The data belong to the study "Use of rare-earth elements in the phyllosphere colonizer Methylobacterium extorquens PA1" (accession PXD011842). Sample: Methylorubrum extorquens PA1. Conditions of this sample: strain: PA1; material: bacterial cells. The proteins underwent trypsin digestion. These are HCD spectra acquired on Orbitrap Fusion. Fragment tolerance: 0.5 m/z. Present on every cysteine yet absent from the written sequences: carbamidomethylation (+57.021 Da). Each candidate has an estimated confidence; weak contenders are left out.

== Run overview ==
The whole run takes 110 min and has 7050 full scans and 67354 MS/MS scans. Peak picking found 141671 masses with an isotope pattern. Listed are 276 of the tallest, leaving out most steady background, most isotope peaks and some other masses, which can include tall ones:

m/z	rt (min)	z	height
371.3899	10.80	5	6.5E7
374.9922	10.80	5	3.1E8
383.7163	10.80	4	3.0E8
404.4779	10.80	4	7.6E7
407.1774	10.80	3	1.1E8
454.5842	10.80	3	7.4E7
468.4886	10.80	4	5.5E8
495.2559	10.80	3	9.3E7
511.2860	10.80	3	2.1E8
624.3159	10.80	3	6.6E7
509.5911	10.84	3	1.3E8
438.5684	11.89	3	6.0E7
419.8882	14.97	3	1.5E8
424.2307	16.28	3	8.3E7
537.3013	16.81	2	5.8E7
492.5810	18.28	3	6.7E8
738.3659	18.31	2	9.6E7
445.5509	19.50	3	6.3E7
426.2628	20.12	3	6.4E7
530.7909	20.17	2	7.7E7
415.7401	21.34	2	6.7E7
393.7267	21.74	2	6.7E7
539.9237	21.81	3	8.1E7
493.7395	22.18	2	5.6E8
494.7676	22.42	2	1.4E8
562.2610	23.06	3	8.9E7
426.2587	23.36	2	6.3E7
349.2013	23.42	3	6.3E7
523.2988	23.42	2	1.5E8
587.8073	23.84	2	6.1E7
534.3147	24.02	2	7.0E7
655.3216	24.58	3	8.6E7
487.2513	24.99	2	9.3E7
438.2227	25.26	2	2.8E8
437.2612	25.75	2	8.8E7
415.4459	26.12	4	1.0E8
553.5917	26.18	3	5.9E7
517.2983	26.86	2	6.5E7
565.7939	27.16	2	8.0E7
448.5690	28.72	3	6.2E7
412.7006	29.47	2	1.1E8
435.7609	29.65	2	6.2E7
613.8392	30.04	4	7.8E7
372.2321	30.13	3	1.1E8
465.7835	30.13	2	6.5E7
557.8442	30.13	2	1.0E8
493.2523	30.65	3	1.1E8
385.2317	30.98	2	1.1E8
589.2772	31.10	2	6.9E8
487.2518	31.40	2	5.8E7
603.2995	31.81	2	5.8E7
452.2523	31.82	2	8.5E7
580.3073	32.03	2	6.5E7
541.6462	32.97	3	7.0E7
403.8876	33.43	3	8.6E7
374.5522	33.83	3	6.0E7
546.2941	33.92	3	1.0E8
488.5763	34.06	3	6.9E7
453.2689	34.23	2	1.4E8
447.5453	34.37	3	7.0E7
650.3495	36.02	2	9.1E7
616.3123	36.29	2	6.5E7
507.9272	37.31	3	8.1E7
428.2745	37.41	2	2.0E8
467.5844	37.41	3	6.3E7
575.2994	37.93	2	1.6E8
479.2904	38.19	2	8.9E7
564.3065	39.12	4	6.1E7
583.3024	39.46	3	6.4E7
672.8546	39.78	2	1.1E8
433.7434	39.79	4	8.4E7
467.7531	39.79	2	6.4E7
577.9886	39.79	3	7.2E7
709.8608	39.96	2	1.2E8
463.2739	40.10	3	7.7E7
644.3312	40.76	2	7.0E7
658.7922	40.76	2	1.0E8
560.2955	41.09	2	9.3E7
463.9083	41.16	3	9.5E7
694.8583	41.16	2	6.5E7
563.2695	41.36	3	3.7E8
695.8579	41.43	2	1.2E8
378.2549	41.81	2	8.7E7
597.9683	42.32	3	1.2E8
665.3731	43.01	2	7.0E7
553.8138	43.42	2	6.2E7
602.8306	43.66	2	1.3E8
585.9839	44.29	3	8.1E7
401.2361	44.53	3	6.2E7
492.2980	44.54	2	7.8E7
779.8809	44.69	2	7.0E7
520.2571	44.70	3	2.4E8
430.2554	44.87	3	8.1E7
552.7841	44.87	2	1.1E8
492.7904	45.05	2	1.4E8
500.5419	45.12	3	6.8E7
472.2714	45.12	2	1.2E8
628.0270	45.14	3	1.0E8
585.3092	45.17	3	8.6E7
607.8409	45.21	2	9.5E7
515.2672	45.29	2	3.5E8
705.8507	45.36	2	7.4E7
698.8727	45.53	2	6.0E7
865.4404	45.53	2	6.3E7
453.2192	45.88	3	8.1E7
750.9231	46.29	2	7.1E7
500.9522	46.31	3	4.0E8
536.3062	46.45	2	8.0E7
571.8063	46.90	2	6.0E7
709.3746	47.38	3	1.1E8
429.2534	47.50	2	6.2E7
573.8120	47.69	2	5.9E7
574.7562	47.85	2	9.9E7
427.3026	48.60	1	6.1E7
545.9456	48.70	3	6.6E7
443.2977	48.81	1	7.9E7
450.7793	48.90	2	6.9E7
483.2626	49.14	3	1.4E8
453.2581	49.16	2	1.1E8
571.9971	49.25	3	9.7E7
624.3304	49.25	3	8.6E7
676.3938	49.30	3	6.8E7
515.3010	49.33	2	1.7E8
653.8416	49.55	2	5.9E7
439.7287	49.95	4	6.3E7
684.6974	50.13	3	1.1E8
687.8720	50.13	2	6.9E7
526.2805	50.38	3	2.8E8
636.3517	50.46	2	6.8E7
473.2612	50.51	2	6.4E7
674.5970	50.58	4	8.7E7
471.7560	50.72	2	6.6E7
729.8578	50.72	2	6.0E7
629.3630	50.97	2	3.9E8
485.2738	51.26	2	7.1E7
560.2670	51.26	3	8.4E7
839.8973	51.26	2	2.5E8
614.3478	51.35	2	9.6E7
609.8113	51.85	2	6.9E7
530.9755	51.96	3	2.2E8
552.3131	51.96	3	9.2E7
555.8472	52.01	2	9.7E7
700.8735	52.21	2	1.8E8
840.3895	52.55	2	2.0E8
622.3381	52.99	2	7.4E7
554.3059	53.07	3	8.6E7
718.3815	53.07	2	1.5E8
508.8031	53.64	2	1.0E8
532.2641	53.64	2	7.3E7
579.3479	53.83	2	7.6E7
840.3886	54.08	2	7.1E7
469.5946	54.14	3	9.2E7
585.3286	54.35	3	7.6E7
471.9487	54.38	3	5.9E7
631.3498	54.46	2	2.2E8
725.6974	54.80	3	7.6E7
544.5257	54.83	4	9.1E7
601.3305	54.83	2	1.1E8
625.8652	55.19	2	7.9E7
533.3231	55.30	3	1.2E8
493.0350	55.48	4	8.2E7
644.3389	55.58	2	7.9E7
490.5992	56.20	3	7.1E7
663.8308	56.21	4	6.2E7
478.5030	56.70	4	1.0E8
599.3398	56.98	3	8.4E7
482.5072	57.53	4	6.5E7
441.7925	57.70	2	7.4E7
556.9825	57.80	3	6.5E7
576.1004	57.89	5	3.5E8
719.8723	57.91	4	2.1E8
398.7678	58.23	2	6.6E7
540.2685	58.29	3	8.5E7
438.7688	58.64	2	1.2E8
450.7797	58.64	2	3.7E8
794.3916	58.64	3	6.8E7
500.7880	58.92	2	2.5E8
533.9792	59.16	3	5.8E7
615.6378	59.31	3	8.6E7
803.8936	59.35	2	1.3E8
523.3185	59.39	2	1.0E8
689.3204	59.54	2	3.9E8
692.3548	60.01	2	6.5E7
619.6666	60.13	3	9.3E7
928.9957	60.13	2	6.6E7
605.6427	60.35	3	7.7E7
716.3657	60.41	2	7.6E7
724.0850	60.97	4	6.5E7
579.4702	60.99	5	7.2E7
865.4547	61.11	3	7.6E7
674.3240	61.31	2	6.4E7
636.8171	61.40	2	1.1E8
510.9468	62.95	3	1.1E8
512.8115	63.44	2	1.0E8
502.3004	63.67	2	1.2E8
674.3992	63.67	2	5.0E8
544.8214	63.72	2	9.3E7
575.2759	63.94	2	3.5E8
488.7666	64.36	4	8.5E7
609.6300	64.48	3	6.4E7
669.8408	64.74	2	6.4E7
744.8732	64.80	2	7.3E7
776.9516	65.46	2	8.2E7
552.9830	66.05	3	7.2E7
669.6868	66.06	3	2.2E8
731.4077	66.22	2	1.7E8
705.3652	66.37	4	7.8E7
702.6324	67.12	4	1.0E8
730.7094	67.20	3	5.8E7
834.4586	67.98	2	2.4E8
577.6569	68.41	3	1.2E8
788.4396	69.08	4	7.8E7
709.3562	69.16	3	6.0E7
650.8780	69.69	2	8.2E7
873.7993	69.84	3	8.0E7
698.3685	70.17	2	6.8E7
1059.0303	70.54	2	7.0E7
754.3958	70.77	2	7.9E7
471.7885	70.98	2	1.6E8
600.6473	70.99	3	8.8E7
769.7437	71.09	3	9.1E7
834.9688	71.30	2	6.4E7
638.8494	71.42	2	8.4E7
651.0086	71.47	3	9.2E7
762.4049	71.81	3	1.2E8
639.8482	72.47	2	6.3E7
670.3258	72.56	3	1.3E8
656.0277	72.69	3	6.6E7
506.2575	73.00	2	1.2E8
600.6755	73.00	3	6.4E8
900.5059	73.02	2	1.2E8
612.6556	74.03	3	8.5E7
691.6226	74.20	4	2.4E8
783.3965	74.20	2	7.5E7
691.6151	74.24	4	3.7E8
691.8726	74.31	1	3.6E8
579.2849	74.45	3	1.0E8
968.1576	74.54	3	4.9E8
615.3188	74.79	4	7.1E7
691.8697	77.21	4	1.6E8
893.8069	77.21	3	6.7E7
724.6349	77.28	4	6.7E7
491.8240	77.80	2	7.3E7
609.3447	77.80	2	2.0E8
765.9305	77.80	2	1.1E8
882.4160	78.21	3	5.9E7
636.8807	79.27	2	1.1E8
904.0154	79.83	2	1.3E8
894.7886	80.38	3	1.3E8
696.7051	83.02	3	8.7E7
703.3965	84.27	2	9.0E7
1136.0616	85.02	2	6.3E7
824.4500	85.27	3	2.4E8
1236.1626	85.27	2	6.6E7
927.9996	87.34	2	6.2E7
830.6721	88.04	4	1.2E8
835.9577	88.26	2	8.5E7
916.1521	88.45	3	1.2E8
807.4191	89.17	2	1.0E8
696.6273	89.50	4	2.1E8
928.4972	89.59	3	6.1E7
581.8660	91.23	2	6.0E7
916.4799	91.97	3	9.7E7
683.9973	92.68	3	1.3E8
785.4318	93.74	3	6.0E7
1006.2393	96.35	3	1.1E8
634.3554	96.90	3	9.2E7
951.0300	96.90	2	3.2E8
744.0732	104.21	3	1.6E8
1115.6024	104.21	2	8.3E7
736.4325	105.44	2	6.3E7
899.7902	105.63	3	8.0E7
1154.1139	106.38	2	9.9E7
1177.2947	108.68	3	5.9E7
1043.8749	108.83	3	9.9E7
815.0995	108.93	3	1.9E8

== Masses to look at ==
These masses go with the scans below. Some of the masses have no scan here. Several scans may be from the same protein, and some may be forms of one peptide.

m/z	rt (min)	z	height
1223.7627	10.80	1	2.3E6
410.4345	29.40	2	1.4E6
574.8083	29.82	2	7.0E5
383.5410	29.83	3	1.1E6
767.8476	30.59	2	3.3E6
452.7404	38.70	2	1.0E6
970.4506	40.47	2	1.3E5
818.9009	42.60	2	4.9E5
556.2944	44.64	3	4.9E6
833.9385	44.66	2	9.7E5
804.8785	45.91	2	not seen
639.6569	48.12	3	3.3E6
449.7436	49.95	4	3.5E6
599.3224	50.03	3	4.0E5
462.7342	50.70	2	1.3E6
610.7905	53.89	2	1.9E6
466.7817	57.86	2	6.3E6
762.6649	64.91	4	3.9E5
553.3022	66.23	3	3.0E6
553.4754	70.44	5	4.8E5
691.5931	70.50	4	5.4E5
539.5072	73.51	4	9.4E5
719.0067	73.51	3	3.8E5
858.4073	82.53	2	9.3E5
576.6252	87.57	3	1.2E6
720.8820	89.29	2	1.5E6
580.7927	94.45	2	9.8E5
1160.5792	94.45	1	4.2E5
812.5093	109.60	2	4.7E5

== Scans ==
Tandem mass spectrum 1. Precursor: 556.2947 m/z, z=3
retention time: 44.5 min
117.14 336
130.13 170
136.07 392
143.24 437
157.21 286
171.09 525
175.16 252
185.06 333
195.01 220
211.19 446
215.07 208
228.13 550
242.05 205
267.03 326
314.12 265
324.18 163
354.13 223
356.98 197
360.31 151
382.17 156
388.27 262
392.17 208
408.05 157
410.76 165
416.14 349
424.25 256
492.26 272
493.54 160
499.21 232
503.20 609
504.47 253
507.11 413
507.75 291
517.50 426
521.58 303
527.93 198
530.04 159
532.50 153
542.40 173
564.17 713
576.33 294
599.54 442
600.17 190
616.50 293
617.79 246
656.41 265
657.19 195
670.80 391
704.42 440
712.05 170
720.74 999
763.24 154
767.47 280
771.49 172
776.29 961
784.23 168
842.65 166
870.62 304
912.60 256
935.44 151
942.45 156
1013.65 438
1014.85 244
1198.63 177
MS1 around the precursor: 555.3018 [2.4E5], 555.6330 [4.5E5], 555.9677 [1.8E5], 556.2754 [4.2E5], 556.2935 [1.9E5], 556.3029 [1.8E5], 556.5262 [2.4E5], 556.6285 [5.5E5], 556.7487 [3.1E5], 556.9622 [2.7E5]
Sequences that fit:
1. VQELALTAHQALGCR: very high
From: D-alanine--D-alanine ligase (ddl, A9VWV8, Methylorubrum extorquens)
Peak assignments: 157.21 -> y1-H2O; 175.16 -> y1; 211.19 -> b2-NH3; 228.13 -> b2; 392.17 -> y3; 507.11 -> y9^2; 564.17 -> y10^2; 576.33 -> y5; 599.54 -> y11^2; 704.42 -> y6; 720.74 -> y13^2; 912.60 -> y8; 1013.65 -> y9

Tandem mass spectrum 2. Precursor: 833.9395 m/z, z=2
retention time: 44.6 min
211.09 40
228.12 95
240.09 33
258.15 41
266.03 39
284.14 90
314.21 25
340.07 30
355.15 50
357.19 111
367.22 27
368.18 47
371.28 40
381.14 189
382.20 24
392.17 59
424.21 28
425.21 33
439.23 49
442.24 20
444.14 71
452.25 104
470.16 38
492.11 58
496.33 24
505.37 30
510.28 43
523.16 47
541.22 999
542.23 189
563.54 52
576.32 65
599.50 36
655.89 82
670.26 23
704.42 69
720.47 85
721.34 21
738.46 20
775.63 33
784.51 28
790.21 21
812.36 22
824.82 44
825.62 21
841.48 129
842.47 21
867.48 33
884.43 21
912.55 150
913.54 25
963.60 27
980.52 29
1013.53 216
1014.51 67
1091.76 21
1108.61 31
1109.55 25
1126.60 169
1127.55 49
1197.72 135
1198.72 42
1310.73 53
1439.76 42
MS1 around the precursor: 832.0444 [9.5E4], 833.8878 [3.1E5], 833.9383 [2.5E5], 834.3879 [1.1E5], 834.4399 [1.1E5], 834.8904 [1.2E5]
Same neutral mass as scan 1, at another charge and at about the same time. Recurring here: scan 1's b2, y3, y5, y6, y8, y9, y11^2 and y13^2.
Sequences that fit:
1. VQELALTAHQALGCR: very high
From: D-alanine--D-alanine ligase (ddl, A9VWV8, Methylorubrum extorquens)
Peak assignments: 211.09 -> b2-NH3; 228.12 -> b2; 357.19 -> b3; 392.17 -> y3; 442.24 -> a4; 452.25 -> b4-H2O; 470.16 -> b4; 505.37 -> y4; 541.22 -> b5; 542.23 -> b5 13C; 576.32 -> y5; 599.50 -> y11^2; 655.89 -> y12^2; 704.42 -> y6; 720.47 -> y13^2; 738.46 -> b7-NH3; 784.51 -> y14^2; 841.48 -> y7; 842.47 -> y7 13C; 912.55 -> y8; 913.54 -> y8 13C; 963.60 -> b9; 1013.53 -> y9; 1014.51 -> y9 13C; 1091.76 -> b10; 1108.61 -> y10-H2O; 1126.60 -> y10; 1127.55 -> y10 13C; 1197.72 -> y11; 1198.72 -> y11 13C; 1310.73 -> y12; 1439.76 -> y13

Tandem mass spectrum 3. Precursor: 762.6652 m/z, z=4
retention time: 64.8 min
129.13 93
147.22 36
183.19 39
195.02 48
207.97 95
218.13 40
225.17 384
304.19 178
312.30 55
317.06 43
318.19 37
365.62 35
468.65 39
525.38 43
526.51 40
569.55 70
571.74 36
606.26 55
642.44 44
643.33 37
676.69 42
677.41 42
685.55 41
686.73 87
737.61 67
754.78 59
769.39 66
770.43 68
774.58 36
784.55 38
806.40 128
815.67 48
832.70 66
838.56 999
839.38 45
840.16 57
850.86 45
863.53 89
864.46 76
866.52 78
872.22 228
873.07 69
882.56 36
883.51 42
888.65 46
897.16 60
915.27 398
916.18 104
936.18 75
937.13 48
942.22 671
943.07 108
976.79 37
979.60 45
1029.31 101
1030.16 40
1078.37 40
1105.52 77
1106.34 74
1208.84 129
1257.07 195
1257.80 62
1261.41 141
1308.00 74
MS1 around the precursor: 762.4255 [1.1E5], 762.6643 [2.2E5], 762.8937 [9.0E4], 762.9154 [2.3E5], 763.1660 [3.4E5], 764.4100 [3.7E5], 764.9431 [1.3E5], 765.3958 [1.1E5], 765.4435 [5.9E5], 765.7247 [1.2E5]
Sequences that fit:
1. SHPLTPPYVVKPIAEGSSMGVIIVRDER: high
From: D-alanine--D-alanine ligase (ddl, A9VWV8, Methylorubrum extorquens)
Peak assignments: 218.13 -> b4^2; 225.17 -> b2; 304.19 -> y2; 769.39 -> y6-H2O; 770.43 -> y6-NH3; 774.58 -> y14^2; 815.67 -> b15^2; 838.56 -> y23^3; 866.52 -> y16^2; 872.22 -> y24^3; 882.56 -> y7-H2O; 883.51 -> y7-NH3; 915.27 -> y17^2; 942.22 -> y26^3; 1078.37 -> y20^2; 1257.07 -> y23^2

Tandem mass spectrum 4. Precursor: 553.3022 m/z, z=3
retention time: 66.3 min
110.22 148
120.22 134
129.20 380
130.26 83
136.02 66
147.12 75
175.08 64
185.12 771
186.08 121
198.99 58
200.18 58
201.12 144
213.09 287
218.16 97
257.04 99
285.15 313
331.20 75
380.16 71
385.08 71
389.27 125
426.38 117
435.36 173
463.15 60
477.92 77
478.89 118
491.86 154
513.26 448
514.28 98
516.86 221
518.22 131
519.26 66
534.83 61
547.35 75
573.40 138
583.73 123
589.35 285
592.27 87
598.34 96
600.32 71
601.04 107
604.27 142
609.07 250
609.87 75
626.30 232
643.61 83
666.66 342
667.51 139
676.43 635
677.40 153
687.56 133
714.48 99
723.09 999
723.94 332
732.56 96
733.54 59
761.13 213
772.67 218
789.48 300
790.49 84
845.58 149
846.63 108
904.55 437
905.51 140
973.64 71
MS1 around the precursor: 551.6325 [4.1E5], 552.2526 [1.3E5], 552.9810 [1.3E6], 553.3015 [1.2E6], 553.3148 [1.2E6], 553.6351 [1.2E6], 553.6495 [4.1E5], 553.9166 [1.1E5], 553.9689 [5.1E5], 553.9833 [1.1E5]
Sequences that fit:
1. HFLDLKDLSAETLR: very high
From: Ornithine carbamoyltransferase (argF, A0AAX3WCY3, Methylorubrum extorquens)
Peak assignments: 120.22 -> F immonium; 175.08 -> y1; 285.15 -> b2; 380.16 -> b3-H2O; 389.27 -> y3; 426.38 -> b7-H2O^2; 435.36 -> b7^2; 491.86 -> b8^2; 513.26 -> b4; 514.28 -> b4 13C; 516.86 -> y9^2; 518.22 -> y4; 547.35 -> prec-H2O^3; 573.40 -> y10^2; 589.35 -> y5; 598.34 -> a5; 626.30 -> b5 or b11-H2O^2; 676.43 -> y6; 677.40 -> y6 13C; 687.56 -> y12^2; 761.13 -> y13^2; 789.48 -> y7; 790.49 -> y7 13C; 904.55 -> y8; 905.51 -> y8 13C

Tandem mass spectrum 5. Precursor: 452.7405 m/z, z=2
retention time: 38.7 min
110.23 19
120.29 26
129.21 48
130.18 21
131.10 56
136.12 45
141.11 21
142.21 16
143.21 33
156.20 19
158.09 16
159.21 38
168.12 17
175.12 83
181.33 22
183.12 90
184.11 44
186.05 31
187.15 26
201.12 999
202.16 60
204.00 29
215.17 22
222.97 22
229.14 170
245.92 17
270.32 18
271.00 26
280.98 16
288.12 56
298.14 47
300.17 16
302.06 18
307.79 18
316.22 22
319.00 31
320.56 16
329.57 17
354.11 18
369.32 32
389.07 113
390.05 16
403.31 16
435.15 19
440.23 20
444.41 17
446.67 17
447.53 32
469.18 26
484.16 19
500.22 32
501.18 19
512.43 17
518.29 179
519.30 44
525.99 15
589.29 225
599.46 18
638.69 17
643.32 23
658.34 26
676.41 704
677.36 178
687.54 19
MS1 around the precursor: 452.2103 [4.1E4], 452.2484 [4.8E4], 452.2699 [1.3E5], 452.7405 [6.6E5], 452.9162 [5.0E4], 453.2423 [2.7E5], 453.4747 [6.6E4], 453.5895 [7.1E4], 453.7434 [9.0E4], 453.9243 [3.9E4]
Against scan 4, the neutral mass is about 753.42 Da lighter. The peaks in common include scan 4's y1, y3, y4, y5 and y6.
Sequences that fit:
1. DLSAETLR: very high
From: Ornithine carbamoyltransferase (argF, A0AAX3WCY3, Methylorubrum extorquens)
Peak assignments: 175.12 -> y1; 201.12 -> a2; 229.14 -> b2; 298.14 -> b3-H2O; 316.22 -> b3; 389.07 -> y3; 390.05 -> y3 13C; 500.22 -> y4-H2O; 518.29 -> y4; 519.30 -> y4 13C; 589.29 -> y5; 658.34 -> y6-H2O; 676.41 -> y6; 677.36 -> y6 13C

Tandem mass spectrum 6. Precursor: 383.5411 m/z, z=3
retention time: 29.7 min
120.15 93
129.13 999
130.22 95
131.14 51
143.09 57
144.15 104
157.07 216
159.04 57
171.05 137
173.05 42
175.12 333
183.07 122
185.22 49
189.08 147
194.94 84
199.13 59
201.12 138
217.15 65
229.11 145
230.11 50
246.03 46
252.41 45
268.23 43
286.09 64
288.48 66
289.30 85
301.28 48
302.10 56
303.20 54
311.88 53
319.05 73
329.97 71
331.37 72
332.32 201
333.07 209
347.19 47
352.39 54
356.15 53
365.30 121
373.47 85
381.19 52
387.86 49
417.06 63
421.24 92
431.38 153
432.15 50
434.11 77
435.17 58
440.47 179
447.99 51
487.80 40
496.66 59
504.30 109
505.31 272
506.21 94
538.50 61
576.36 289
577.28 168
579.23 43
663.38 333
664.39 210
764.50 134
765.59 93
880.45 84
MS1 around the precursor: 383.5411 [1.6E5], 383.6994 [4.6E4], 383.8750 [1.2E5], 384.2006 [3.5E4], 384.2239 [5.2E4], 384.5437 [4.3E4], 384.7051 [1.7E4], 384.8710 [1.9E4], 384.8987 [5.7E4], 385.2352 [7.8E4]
Sequences that fit:
1. GVLDTSAAMKR: very high
From: Ornithine carbamoyltransferase (argF, A0AAX3WCY3, Methylorubrum extorquens)
Peak assignments: 129.13 -> a2; 157.07 -> b2; 175.12 -> y1; 332.32 -> y6^2; 431.38 -> y8-H2O^2; 440.47 -> y8^2; 505.31 -> y4; 506.21 -> y4 13C; 576.36 -> y5; 663.38 -> y6; 764.50 -> y7

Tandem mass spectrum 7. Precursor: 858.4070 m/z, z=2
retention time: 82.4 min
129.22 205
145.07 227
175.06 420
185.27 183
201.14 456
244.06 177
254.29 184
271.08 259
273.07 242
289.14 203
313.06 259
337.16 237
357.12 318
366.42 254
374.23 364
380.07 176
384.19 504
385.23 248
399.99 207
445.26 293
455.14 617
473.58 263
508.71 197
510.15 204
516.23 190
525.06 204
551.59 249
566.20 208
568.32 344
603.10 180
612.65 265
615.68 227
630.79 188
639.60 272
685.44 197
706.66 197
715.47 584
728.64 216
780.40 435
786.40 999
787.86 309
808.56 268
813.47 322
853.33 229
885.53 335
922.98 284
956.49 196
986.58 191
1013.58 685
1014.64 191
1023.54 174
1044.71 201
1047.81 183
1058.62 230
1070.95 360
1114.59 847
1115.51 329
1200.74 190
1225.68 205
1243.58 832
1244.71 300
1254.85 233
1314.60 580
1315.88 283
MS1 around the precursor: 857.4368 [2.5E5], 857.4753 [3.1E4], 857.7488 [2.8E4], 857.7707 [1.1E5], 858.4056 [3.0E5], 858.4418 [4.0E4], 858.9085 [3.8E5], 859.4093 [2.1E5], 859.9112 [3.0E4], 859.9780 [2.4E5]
Sequences that fit:
1. SGGSLAETGAVAFMFDR: very high
From: Probable transcriptional regulatory protein Mchl_0946 (Mchl_0946, B7L273, Methylorubrum extorquens)
Peak assignments: 145.07 -> b2; 175.06 -> y1; 271.08 -> b4-H2O; 273.07 -> y2-NH3; 289.14 -> b4; 374.23 -> a5; 384.19 -> b5-H2O; 445.26 -> a6; 455.14 -> b6-H2O; 568.32 -> y4; 685.44 -> b8-H2O; 715.47 -> y5; 786.40 -> y6; 813.47 -> b10-H2O; 885.53 -> y7; 956.49 -> y8; 1013.58 -> y9; 1014.64 -> y9 13C; 1114.59 -> y10; 1115.51 -> y10 13C; 1225.68 -> y11-H2O; 1243.58 -> y11; 1244.71 -> y11 13C; 1314.60 -> y12

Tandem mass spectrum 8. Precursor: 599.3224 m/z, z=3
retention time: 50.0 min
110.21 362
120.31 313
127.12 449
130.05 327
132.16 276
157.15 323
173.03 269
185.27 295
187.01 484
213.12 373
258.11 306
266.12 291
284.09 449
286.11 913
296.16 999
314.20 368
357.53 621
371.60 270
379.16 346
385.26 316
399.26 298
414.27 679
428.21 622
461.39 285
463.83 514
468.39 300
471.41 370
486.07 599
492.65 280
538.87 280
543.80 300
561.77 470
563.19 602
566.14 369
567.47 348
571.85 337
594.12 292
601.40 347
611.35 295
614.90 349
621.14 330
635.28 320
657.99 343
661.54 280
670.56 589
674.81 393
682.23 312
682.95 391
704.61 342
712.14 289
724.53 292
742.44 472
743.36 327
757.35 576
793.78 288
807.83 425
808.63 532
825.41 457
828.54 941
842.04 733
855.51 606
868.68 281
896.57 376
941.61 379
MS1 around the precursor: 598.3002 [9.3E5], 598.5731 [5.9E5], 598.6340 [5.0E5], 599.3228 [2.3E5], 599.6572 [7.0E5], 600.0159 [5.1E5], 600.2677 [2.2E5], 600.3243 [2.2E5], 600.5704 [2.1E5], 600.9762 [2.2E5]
Sequences that fit:
1. IPYTHSGVLASALAMHK: very high
From: D-alanine--D-alanine ligase (ddl, A9VWV8, Methylorubrum extorquens)
Peak assignments: 110.21 -> H immonium; 266.12 -> y2-H2O; 284.09 -> y2; 428.21 -> b8^2; 471.41 -> y9^2; 486.07 -> y4; 661.54 -> y13^2; 670.56 -> y6; 712.14 -> y14^2; 757.35 -> y7 or b15^2; 793.78 -> y15^2; 825.41 -> b16^2; 828.54 -> y8; 842.04 -> y16^2; 855.51 -> b8; 941.61 -> y9

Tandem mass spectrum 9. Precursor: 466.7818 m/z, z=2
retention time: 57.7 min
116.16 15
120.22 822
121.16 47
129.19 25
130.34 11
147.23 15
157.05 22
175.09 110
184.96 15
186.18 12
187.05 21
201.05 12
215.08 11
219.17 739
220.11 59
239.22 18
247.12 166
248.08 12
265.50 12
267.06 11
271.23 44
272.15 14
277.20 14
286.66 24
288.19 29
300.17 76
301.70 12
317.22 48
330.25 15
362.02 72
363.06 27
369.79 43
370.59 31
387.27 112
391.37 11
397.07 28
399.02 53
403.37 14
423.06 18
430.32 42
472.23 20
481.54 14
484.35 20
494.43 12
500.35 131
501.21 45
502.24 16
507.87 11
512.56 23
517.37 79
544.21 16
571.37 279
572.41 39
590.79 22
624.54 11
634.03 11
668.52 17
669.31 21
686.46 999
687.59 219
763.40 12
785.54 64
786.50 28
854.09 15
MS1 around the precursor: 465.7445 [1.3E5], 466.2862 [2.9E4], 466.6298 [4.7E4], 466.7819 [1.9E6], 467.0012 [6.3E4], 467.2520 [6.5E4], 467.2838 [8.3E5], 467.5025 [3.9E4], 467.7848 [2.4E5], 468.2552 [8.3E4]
Sequences that fit:
1. FVDAIVIR: very high
From: Ornithine carbamoyltransferase (argF, A0AAX3WCY3, Methylorubrum extorquens)
Peak assignments: 157.05 -> y1-H2O; 175.09 -> y1; 219.17 -> a2; 247.12 -> b2; 271.23 -> y2-NH3; 288.19 -> y2; 362.02 -> b3; 387.27 -> y3; 500.35 -> y4; 501.21 -> y4 13C; 571.37 -> y5; 572.41 -> y5 13C; 669.31 -> y6-NH3; 686.46 -> y6; 687.59 -> y6 13C; 785.54 -> y7; 786.50 -> y7 13C

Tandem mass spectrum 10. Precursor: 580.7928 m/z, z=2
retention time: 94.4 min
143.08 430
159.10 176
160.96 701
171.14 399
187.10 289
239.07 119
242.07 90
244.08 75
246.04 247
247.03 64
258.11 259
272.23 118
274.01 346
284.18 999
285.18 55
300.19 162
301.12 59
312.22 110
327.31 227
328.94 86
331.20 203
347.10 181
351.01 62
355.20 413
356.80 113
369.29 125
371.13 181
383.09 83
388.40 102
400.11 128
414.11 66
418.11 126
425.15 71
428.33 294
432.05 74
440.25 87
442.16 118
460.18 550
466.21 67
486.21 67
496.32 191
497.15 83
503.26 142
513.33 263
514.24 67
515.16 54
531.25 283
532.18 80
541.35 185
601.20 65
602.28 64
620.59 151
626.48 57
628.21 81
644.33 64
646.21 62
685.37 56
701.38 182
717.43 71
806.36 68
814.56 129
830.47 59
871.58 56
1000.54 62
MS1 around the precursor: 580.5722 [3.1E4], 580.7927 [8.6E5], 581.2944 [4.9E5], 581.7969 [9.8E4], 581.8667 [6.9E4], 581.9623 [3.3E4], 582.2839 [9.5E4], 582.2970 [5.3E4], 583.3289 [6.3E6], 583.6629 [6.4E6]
Sequences that fit:
1. GILAWCLGEAA: very high
From: Ornithine carbamoyltransferase (argF, A0AAX3WCY3, Methylorubrum extorquens)
Peak assignments: 143.08 -> a2; 159.10 -> W immonium; 160.96 -> y2; 171.14 -> b2; 284.18 -> b3; 327.31 -> a4; 347.10 -> y4; 355.20 -> b4; 442.16 -> y5-H2O; 460.18 -> y5; 513.33 -> a5; 541.35 -> b5; 701.38 -> b6; 806.36 -> y7; 814.56 -> b7; 871.58 -> b8; 1000.54 -> b9

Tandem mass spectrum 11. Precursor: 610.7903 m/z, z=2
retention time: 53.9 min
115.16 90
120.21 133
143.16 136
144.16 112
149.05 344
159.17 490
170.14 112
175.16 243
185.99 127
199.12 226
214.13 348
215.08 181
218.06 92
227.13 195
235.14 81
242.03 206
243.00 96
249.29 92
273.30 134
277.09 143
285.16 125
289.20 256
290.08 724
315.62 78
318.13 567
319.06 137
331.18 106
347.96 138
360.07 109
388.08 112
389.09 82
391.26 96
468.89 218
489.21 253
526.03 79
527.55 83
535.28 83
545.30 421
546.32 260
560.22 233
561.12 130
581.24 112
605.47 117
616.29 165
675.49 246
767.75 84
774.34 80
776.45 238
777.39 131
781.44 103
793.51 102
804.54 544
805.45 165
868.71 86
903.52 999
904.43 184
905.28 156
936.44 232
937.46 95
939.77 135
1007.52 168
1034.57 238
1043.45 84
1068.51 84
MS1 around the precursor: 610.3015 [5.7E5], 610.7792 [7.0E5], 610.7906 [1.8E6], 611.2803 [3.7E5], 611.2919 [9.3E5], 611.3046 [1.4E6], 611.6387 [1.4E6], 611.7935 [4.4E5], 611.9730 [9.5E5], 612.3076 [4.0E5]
Sequences that fit:
1. WMVEDASLNR: very high
From: D-alanine--D-alanine ligase (ddl, A9VWV8, Methylorubrum extorquens)
Peak assignments: 175.16 -> y1; 289.20 -> y2; 290.08 -> a2; 318.13 -> b2; 489.21 -> y4; 546.32 -> b4; 675.49 -> y6; 804.54 -> y7; 805.45 -> y7 13C; 903.52 -> y8; 904.43 -> y8 13C; 1034.57 -> y9

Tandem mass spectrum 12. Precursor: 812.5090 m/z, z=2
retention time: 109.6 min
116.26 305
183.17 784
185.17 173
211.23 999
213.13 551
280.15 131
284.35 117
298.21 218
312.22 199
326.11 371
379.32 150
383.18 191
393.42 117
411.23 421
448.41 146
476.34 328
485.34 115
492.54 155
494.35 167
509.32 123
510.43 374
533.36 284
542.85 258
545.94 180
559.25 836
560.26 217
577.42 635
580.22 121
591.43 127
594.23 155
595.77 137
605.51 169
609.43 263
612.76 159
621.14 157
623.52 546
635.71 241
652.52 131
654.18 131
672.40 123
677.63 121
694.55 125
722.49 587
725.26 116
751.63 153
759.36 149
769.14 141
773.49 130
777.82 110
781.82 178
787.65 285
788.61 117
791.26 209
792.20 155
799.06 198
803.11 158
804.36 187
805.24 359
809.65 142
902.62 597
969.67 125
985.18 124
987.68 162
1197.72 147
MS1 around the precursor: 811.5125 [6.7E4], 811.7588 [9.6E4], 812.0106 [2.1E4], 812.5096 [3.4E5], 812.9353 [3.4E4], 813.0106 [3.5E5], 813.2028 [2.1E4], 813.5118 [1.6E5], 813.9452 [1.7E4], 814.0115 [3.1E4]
Sequences that fit:
1. VIVPSLLPPPALTPIP: very high
From: DUF2865 domain-containing protein (KEC54_27105, A0AAX3WGM4, Methylorubrum extorquens)
Peak assignments: 116.26 -> y1; 185.17 -> a2; 211.23 -> y2-H2O; 213.13 -> b2; 284.35 -> a3; 312.22 -> b3; 326.11 -> y3; 591.43 -> b6-H2O; 609.43 -> b6; 694.55 -> a7; 722.49 -> b7; 805.24 -> y8; 902.62 -> y9; 1197.72 -> b12

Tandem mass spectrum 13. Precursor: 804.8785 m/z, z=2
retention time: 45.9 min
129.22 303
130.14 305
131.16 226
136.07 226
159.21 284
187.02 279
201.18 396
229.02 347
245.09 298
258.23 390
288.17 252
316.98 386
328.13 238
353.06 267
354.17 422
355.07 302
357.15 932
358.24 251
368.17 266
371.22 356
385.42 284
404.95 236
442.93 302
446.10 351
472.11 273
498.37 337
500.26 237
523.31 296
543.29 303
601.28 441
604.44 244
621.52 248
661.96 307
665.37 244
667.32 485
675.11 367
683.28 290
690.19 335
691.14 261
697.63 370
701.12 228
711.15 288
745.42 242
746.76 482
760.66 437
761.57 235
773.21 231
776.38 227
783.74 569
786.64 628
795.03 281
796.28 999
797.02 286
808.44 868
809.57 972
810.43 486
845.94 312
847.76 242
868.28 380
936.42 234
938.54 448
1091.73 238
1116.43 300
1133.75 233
Sequences that fit: none found

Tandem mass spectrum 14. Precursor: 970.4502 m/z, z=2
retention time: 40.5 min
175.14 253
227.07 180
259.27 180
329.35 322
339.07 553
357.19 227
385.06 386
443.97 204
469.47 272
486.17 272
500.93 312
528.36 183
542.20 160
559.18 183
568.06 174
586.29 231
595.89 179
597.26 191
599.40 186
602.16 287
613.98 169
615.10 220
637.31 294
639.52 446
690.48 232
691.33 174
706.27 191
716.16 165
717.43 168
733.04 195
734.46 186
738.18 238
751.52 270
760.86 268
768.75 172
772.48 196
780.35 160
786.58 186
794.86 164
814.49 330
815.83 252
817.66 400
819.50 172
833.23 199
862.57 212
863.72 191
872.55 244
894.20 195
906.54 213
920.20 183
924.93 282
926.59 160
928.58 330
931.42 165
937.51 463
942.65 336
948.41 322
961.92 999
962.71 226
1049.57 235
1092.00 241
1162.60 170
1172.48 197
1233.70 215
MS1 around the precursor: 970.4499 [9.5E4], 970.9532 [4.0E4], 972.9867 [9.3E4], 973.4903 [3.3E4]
Sequences that fit:
1. SGNACAEALEGEGYRVTR: high
From: D-alanine--D-alanine ligase (ddl, A9VWV8, Methylorubrum extorquens)
Peak assignments: 175.14 -> y1; 259.27 -> b3; 357.19 -> y3-H2O; 690.48 -> y12^2 or b7; 734.46 -> y6-NH3; 751.52 -> y6; 862.57 -> y7-H2O; 937.51 -> y8; 961.92 -> prec-H2O^2; 1049.57 -> y9-NH3; 1162.60 -> y10-NH3; 1172.48 -> b12-NH3; 1233.70 -> y11-NH3

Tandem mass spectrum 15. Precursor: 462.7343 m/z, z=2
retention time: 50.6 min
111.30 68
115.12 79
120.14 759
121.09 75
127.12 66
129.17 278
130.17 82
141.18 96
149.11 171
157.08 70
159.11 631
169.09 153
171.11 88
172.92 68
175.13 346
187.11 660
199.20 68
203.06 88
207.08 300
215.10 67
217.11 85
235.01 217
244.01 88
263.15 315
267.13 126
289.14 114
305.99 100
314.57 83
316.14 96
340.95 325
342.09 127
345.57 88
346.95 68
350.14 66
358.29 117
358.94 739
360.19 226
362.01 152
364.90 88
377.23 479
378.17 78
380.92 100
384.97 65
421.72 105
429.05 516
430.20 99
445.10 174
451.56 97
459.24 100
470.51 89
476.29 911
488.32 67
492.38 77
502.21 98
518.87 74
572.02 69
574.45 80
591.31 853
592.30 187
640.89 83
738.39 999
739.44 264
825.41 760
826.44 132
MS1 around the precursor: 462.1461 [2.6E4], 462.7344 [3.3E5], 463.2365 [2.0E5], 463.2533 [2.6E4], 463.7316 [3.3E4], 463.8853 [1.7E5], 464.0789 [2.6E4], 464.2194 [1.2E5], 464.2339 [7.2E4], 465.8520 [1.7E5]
Sequences that fit:
1. VSFDVAMR: very high
From: Ornithine carbamoyltransferase (argF, A0AAX3WCY3, Methylorubrum extorquens)
Peak assignments: 120.14 -> F immonium; 157.08 -> y1-H2O; 159.11 -> a2; 169.09 -> b2-H2O; 175.13 -> y1; 187.11 -> b2; 289.14 -> y2-NH3; 316.14 -> b3-H2O; 360.19 -> y3-NH3; 377.23 -> y3; 378.17 -> y3 13C; 459.24 -> y4-NH3; 476.29 -> y4; 591.31 -> y5; 592.30 -> y5 13C; 738.39 -> y6; 739.44 -> y6 13C; 825.41 -> y7; 826.44 -> y7 13C

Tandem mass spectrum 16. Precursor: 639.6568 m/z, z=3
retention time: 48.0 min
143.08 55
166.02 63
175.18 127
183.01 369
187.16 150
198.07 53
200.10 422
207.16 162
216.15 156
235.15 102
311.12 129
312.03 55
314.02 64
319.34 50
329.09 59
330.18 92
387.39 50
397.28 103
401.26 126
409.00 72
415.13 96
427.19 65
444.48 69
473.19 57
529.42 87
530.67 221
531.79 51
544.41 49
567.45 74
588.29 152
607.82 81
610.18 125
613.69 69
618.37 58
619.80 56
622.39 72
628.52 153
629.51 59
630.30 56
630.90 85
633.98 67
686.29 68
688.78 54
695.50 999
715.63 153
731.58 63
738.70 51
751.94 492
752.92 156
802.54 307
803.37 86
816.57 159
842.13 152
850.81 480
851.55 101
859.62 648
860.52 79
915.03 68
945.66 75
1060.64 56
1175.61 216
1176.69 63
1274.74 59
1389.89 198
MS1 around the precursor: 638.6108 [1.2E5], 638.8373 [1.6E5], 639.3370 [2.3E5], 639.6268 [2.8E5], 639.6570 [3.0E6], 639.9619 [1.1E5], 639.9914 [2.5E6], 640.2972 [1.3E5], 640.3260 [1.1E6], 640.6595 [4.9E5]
Sequences that fit:
1. AQNTIDVDDETGEKLIR: very high
From: Probable transcriptional regulatory protein Mchl_0946 (Mchl_0946, B7L273, Methylorubrum extorquens)
Peak assignments: 175.18 -> y1; 183.01 -> b2-NH3; 200.10 -> b2; 314.02 -> b3; 330.18 -> y5^2; 397.28 -> b4-H2O; 401.26 -> y3; 409.00 -> y7^2; 415.13 -> b4; 473.19 -> y8^2; 529.42 -> y4; 530.67 -> y9^2; 588.29 -> y10^2; 610.18 -> y16-H2O^3; 633.98 -> prec-H2O^3; 695.50 -> y12^2; 715.63 -> y6; 751.94 -> y13^2; 802.54 -> y14^2; 816.57 -> y7; 859.62 -> y15^2; 945.66 -> y8; 1060.64 -> y9; 1175.61 -> y10; 1176.69 -> y10 13C; 1274.74 -> y11; 1389.89 -> y12

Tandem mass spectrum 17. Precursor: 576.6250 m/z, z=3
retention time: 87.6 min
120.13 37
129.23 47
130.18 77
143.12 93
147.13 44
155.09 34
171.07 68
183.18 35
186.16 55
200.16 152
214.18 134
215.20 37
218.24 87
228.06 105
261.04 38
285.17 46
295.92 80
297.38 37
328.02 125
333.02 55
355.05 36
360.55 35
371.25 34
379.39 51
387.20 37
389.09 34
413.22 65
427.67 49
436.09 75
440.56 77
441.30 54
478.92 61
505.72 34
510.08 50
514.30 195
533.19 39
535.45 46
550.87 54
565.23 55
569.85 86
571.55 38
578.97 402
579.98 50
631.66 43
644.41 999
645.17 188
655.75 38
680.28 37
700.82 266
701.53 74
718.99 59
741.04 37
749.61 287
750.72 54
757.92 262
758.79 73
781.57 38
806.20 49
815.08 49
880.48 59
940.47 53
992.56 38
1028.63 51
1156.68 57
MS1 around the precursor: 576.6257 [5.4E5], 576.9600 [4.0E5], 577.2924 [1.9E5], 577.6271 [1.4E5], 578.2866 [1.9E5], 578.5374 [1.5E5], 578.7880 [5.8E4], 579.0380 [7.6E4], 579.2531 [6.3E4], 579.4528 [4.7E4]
Sequences that fit: no peptide assigned

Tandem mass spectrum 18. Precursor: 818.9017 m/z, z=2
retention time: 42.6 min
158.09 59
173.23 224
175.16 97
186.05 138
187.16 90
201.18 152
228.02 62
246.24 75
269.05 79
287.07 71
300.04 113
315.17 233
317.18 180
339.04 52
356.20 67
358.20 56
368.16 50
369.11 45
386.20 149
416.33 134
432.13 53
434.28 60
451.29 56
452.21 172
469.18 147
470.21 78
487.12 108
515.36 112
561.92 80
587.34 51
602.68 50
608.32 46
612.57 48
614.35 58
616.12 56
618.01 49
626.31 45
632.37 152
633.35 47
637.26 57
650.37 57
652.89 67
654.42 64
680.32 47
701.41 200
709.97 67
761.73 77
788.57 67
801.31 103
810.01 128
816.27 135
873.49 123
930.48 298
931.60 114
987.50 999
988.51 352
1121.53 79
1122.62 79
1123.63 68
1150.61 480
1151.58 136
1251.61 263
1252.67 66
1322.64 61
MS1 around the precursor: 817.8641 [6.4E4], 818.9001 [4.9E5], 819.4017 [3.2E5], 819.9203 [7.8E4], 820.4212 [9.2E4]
Sequences that fit:
1. SLNATYGGGDGEVVAAR: very high
From: DUF2865 domain-containing protein (KEC54_27105, A0AAX3WGM4, Methylorubrum extorquens)
Peak assignments: 158.09 -> y1-NH3; 173.23 -> a2; 175.16 -> y1; 201.18 -> b2; 246.24 -> y2; 315.17 -> b3; 317.18 -> y3; 358.20 -> a4; 368.16 -> b4-H2O; 386.20 -> b4; 416.33 -> y4; 469.18 -> b5-H2O; 487.12 -> b5; 515.36 -> y5; 632.37 -> b6-H2O; 650.37 -> b6; 701.41 -> y7; 810.01 -> prec-H2O^2; 873.49 -> y9; 930.48 -> y10; 931.60 -> y10 13C; 987.50 -> y11; 988.51 -> y11 13C; 1122.62 -> b12; 1123.63 -> b12 13C; 1150.61 -> y12; 1151.58 -> y12 13C; 1251.61 -> y13; 1252.67 -> y13 13C; 1322.64 -> y14

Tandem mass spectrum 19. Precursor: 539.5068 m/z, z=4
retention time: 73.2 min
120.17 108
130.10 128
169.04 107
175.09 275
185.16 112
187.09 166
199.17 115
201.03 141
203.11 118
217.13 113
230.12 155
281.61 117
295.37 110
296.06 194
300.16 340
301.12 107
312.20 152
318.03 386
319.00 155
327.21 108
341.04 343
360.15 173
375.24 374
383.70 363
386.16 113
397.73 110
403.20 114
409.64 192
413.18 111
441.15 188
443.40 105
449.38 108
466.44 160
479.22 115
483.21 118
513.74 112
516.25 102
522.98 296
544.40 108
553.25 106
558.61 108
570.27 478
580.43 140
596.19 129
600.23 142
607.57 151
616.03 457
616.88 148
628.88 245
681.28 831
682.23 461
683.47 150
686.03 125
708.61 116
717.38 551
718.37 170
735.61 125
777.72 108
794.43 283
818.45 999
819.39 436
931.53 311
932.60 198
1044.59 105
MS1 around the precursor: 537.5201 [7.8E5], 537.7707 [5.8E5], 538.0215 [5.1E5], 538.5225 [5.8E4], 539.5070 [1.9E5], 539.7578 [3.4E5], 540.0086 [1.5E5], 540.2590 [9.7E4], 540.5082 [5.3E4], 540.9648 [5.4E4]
Sequences that fit:
1. ASHPCQIMADLLTFEEHR: very high
From: Ornithine carbamoyltransferase (argF, A0AAX3WCY3, Methylorubrum extorquens)
Peak assignments: 120.17 -> F immonium; 175.09 -> y1; 296.06 -> b3; 312.20 -> y2; 341.04 -> b6^2; 375.24 -> b4-H2O; 397.73 -> b7^2; 441.15 -> y3; 466.44 -> y7^2; 522.98 -> y8^2; 553.25 -> b5; 570.27 -> y4; 580.43 -> y9^2; 616.03 -> y10^2; 681.28 -> b6 or y11^2; 717.38 -> y5; 718.37 -> y5 13C; 794.43 -> b7; 818.45 -> y6; 819.39 -> y6 13C; 931.53 -> y7; 932.60 -> y7 13C; 1044.59 -> y8

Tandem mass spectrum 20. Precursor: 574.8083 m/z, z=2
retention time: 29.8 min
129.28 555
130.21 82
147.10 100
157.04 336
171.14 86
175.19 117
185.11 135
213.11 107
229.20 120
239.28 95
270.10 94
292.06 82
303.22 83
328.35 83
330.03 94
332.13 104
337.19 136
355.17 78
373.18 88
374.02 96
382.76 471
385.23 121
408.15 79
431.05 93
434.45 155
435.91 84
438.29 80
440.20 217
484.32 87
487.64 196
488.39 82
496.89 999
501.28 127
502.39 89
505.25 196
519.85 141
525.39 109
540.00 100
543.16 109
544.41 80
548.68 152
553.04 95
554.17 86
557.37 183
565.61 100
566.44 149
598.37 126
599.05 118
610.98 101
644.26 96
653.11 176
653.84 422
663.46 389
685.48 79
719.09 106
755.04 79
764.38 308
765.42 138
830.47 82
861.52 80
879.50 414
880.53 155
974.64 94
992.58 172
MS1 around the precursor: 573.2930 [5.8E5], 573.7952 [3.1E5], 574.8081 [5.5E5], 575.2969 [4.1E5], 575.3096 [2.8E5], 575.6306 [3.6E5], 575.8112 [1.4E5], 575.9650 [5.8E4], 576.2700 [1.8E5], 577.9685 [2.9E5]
The same neutral mass as scan 6, at another charge and at about the same time. The peaks in common include scan 6's b2, y1, y4, y6 and y7.
Sequences that fit:
1. GVLDTSAAMKR: very high
From: Ornithine carbamoyltransferase (argF, A0AAX3WCY3, Methylorubrum extorquens)
Peak assignments: 129.28 -> a2; 157.04 -> b2; 175.19 -> y1; 270.10 -> b3; 303.22 -> y2; 382.76 -> y7^2; 385.23 -> b4; 434.45 -> y3; 496.89 -> y9^2; 505.25 -> y4; 644.26 -> b7; 663.46 -> y6; 764.38 -> y7; 765.42 -> y7 13C; 861.52 -> y8-H2O; 879.50 -> y8; 880.53 -> y8 13C; 974.64 -> b10 or y9-H2O; 992.58 -> y9

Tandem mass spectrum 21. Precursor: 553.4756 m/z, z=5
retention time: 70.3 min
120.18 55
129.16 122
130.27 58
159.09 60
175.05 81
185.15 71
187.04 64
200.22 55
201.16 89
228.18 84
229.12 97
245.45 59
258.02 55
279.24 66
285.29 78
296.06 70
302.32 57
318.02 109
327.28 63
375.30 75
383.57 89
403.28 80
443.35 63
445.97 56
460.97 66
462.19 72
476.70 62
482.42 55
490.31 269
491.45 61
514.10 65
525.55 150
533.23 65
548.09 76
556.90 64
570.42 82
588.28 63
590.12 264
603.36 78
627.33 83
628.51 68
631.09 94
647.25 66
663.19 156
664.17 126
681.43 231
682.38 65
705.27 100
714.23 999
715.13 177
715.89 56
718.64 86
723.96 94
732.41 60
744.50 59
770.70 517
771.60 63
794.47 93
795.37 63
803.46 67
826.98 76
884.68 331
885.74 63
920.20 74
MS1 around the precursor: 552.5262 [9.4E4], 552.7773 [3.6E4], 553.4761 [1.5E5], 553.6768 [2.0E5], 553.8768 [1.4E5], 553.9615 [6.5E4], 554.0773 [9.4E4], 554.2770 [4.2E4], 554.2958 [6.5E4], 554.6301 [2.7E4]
Relative to scan 19, this peptide measures about 608.34 Da heavier. Shared peaks include that scan's b3, b7 and y1. Moved by the same mass, divided by the ion's charge: that scan's y7^2 to 770.70 (y13^2 here), y8^2 to 826.98 (y14^2 here), y9^2 to 884.68 (y15^2 here), y10^2 to 920.20 (y16^2 here).
Sequences that fit:
1. ASHPCQIMADLLTFEEHRGPIQGR: very high
From: Ornithine carbamoyltransferase (argF, A0AAX3WCY3, Methylorubrum extorquens)
Peak assignments: 120.18 -> F immonium; 159.09 -> b2; 175.05 -> y1; 296.06 -> b3; 375.30 -> b4-H2O; 525.55 -> y9^2; 570.42 -> y5; 590.12 -> y10^2 or y15^3; 627.33 -> y6; 663.19 -> b6-H2O or y11^2; 681.43 -> b6; 682.38 -> b6 13C; 714.23 -> y12^2; 770.70 -> y13^2; 794.47 -> b7; 826.98 -> y14^2; 884.68 -> y15^2; 920.20 -> y16^2

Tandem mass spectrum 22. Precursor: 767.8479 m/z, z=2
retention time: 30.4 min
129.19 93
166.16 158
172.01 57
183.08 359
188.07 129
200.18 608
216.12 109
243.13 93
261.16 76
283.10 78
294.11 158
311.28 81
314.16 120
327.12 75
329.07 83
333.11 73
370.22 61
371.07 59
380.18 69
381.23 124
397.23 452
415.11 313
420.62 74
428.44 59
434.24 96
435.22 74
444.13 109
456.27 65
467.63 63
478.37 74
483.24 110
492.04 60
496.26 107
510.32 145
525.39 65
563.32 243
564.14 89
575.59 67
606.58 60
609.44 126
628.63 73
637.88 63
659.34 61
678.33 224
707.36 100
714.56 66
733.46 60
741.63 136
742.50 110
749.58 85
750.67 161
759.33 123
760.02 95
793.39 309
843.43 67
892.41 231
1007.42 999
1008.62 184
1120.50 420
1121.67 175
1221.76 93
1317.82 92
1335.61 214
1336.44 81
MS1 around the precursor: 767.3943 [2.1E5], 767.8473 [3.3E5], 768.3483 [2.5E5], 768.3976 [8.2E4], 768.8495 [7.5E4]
Compared with scan 16, the neutral mass is about 382.27 Da lighter. Shared peaks include scan 16's b2, b3 and b4. Shifted by that mass: scan 16's y6 to 333.11 (y3 here), y7 to 434.24 (y4 here), y8 to 563.32 (y5 here), y9 to 678.33 (y6 here), y10 to 793.39 (y7 here).
Sequences that fit:
1. AQNTIDVDDETGEK: very high
From: Probable transcriptional regulatory protein Mchl_0946 (Mchl_0946, B7L273, Methylorubrum extorquens)
Peak assignments: 129.19 -> y1-H2O; 172.01 -> a2; 183.08 -> b2-NH3; 200.18 -> b2; 314.16 -> b3; 333.11 -> y3; 397.23 -> b4-H2O or y7^2; 415.11 -> b4; 434.24 -> y4; 510.32 -> b5-H2O; 563.32 -> y5; 564.14 -> y5 13C; 659.34 -> y12-H2O^2; 678.33 -> y6; 793.39 -> y7; 892.41 -> y8; 1007.42 -> y9; 1008.62 -> y9 13C; 1120.50 -> y10; 1121.67 -> y10 13C; 1221.76 -> y11; 1335.61 -> y12; 1336.44 -> y12 13C

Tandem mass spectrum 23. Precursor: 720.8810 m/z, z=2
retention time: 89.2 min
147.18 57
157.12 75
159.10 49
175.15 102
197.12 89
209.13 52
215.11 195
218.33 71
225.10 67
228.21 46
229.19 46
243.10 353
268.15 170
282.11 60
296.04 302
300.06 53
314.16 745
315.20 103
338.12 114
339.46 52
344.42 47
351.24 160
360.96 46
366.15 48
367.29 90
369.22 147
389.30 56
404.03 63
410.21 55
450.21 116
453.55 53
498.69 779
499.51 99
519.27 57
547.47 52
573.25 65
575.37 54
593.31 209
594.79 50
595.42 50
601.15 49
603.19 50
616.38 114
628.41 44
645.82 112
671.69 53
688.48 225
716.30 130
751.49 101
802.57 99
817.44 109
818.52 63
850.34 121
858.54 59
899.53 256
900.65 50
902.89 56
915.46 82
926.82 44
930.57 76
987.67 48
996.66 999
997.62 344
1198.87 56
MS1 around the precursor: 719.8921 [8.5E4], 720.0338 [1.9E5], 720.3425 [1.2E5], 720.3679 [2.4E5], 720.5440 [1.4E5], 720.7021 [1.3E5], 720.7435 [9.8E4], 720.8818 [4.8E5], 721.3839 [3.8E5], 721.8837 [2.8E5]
Sequences that fit:
1. ELAMPPALVDWAK: very high
From: Ornithine carbamoyltransferase (argF, A0AAX3WCY3, Methylorubrum extorquens)
Peak assignments: 147.18 -> y1; 159.10 -> W immonium; 215.11 -> a2; 218.33 -> y2; 225.10 -> b2-H2O; 243.10 -> b2; 296.04 -> b3-H2O; 314.16 -> b3; 450.21 -> y8^2; 498.69 -> y9^2; 519.27 -> y4; 802.57 -> y7; 899.53 -> y8; 900.65 -> y8 13C; 996.66 -> y9; 997.62 -> y9 13C

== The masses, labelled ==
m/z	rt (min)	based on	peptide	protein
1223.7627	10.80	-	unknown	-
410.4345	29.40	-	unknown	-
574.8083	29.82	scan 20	GVLDTSAAMKR	argF
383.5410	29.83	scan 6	GVLDTSAAMKR	argF
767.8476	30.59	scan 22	AQNTIDVDDETGEK	Mchl_0946
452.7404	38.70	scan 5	DLSAETLR	argF
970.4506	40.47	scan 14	SGNACAEALEGEGYRVTR	ddl
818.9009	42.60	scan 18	SLNATYGGGDGEVVAAR	DUF2865 domain-containing protein (A0AAX3WGM4)
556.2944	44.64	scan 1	VQELALTAHQALGCR	ddl
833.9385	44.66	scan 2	VQELALTAHQALGCR	ddl
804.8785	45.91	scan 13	unknown	-
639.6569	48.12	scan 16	AQNTIDVDDETGEKLIR	Mchl_0946
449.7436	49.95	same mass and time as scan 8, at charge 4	IPYTHSGVLASALAMHK	ddl
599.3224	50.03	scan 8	IPYTHSGVLASALAMHK	ddl
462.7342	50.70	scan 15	VSFDVAMR	argF
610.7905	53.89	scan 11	WMVEDASLNR	ddl
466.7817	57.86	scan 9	FVDAIVIR	argF
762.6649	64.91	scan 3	SHPLTPPYVVKPIAEGSSMGVIIVRDER	ddl
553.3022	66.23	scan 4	HFLDLKDLSAETLR	argF
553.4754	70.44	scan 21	ASHPCQIMADLLTFEEHRGPIQGR	argF
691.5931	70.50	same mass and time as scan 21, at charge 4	ASHPCQIMADLLTFEEHRGPIQGR	argF
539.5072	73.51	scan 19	ASHPCQIMADLLTFEEHR	argF
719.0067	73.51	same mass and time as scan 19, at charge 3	ASHPCQIMADLLTFEEHR	argF
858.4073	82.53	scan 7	SGGSLAETGAVAFMFDR	Mchl_0946
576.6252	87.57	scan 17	unknown	-
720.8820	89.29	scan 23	ELAMPPALVDWAK	argF
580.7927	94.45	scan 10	GILAWCLGEAA	argF
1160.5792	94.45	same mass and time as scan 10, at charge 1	GILAWCLGEAA	argF
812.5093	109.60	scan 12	VIVPSLLPPPALTPIP	DUF2865 domain-containing protein (A0AAX3WGM4)

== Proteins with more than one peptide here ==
- Scans 1, 2, 3, 8, 11 and 14: 5 peptides of D-alanine--D-alanine ligase (ddl, A9VWV8, Methylorubrum extorquens). These scans cover residues 22-39, 81-97, 125-152, 231-245 and 298-307 of its 307 residues.
- Scans 4, 5, 6, 9, 10, 15, 19, 20, 21 and 23: 9 peptides of Ornithine carbamoyltransferase (argF, A0AAX3WCY3, Methylorubrum extorquens). These scans cover residues 14-38, 69-76, 108-115, 140-163, 196-208 and 306-316 of its 316 residues.
- Scans 7, 16 and 22: 3 peptides of Probable transcriptional regulatory protein Mchl_0946 (Mchl_0946, B7L273, Methylorubrum extorquens). These scans cover residues 119-135 and 202-218 of its 248 residues.
- Scans 12 and 18: 2 peptides of DUF2865 domain-containing protein (KEC54_27105, A0AAX3WGM4, Methylorubrum extorquens). These scans cover residues 127-143 and 351-366 of its 366 residues.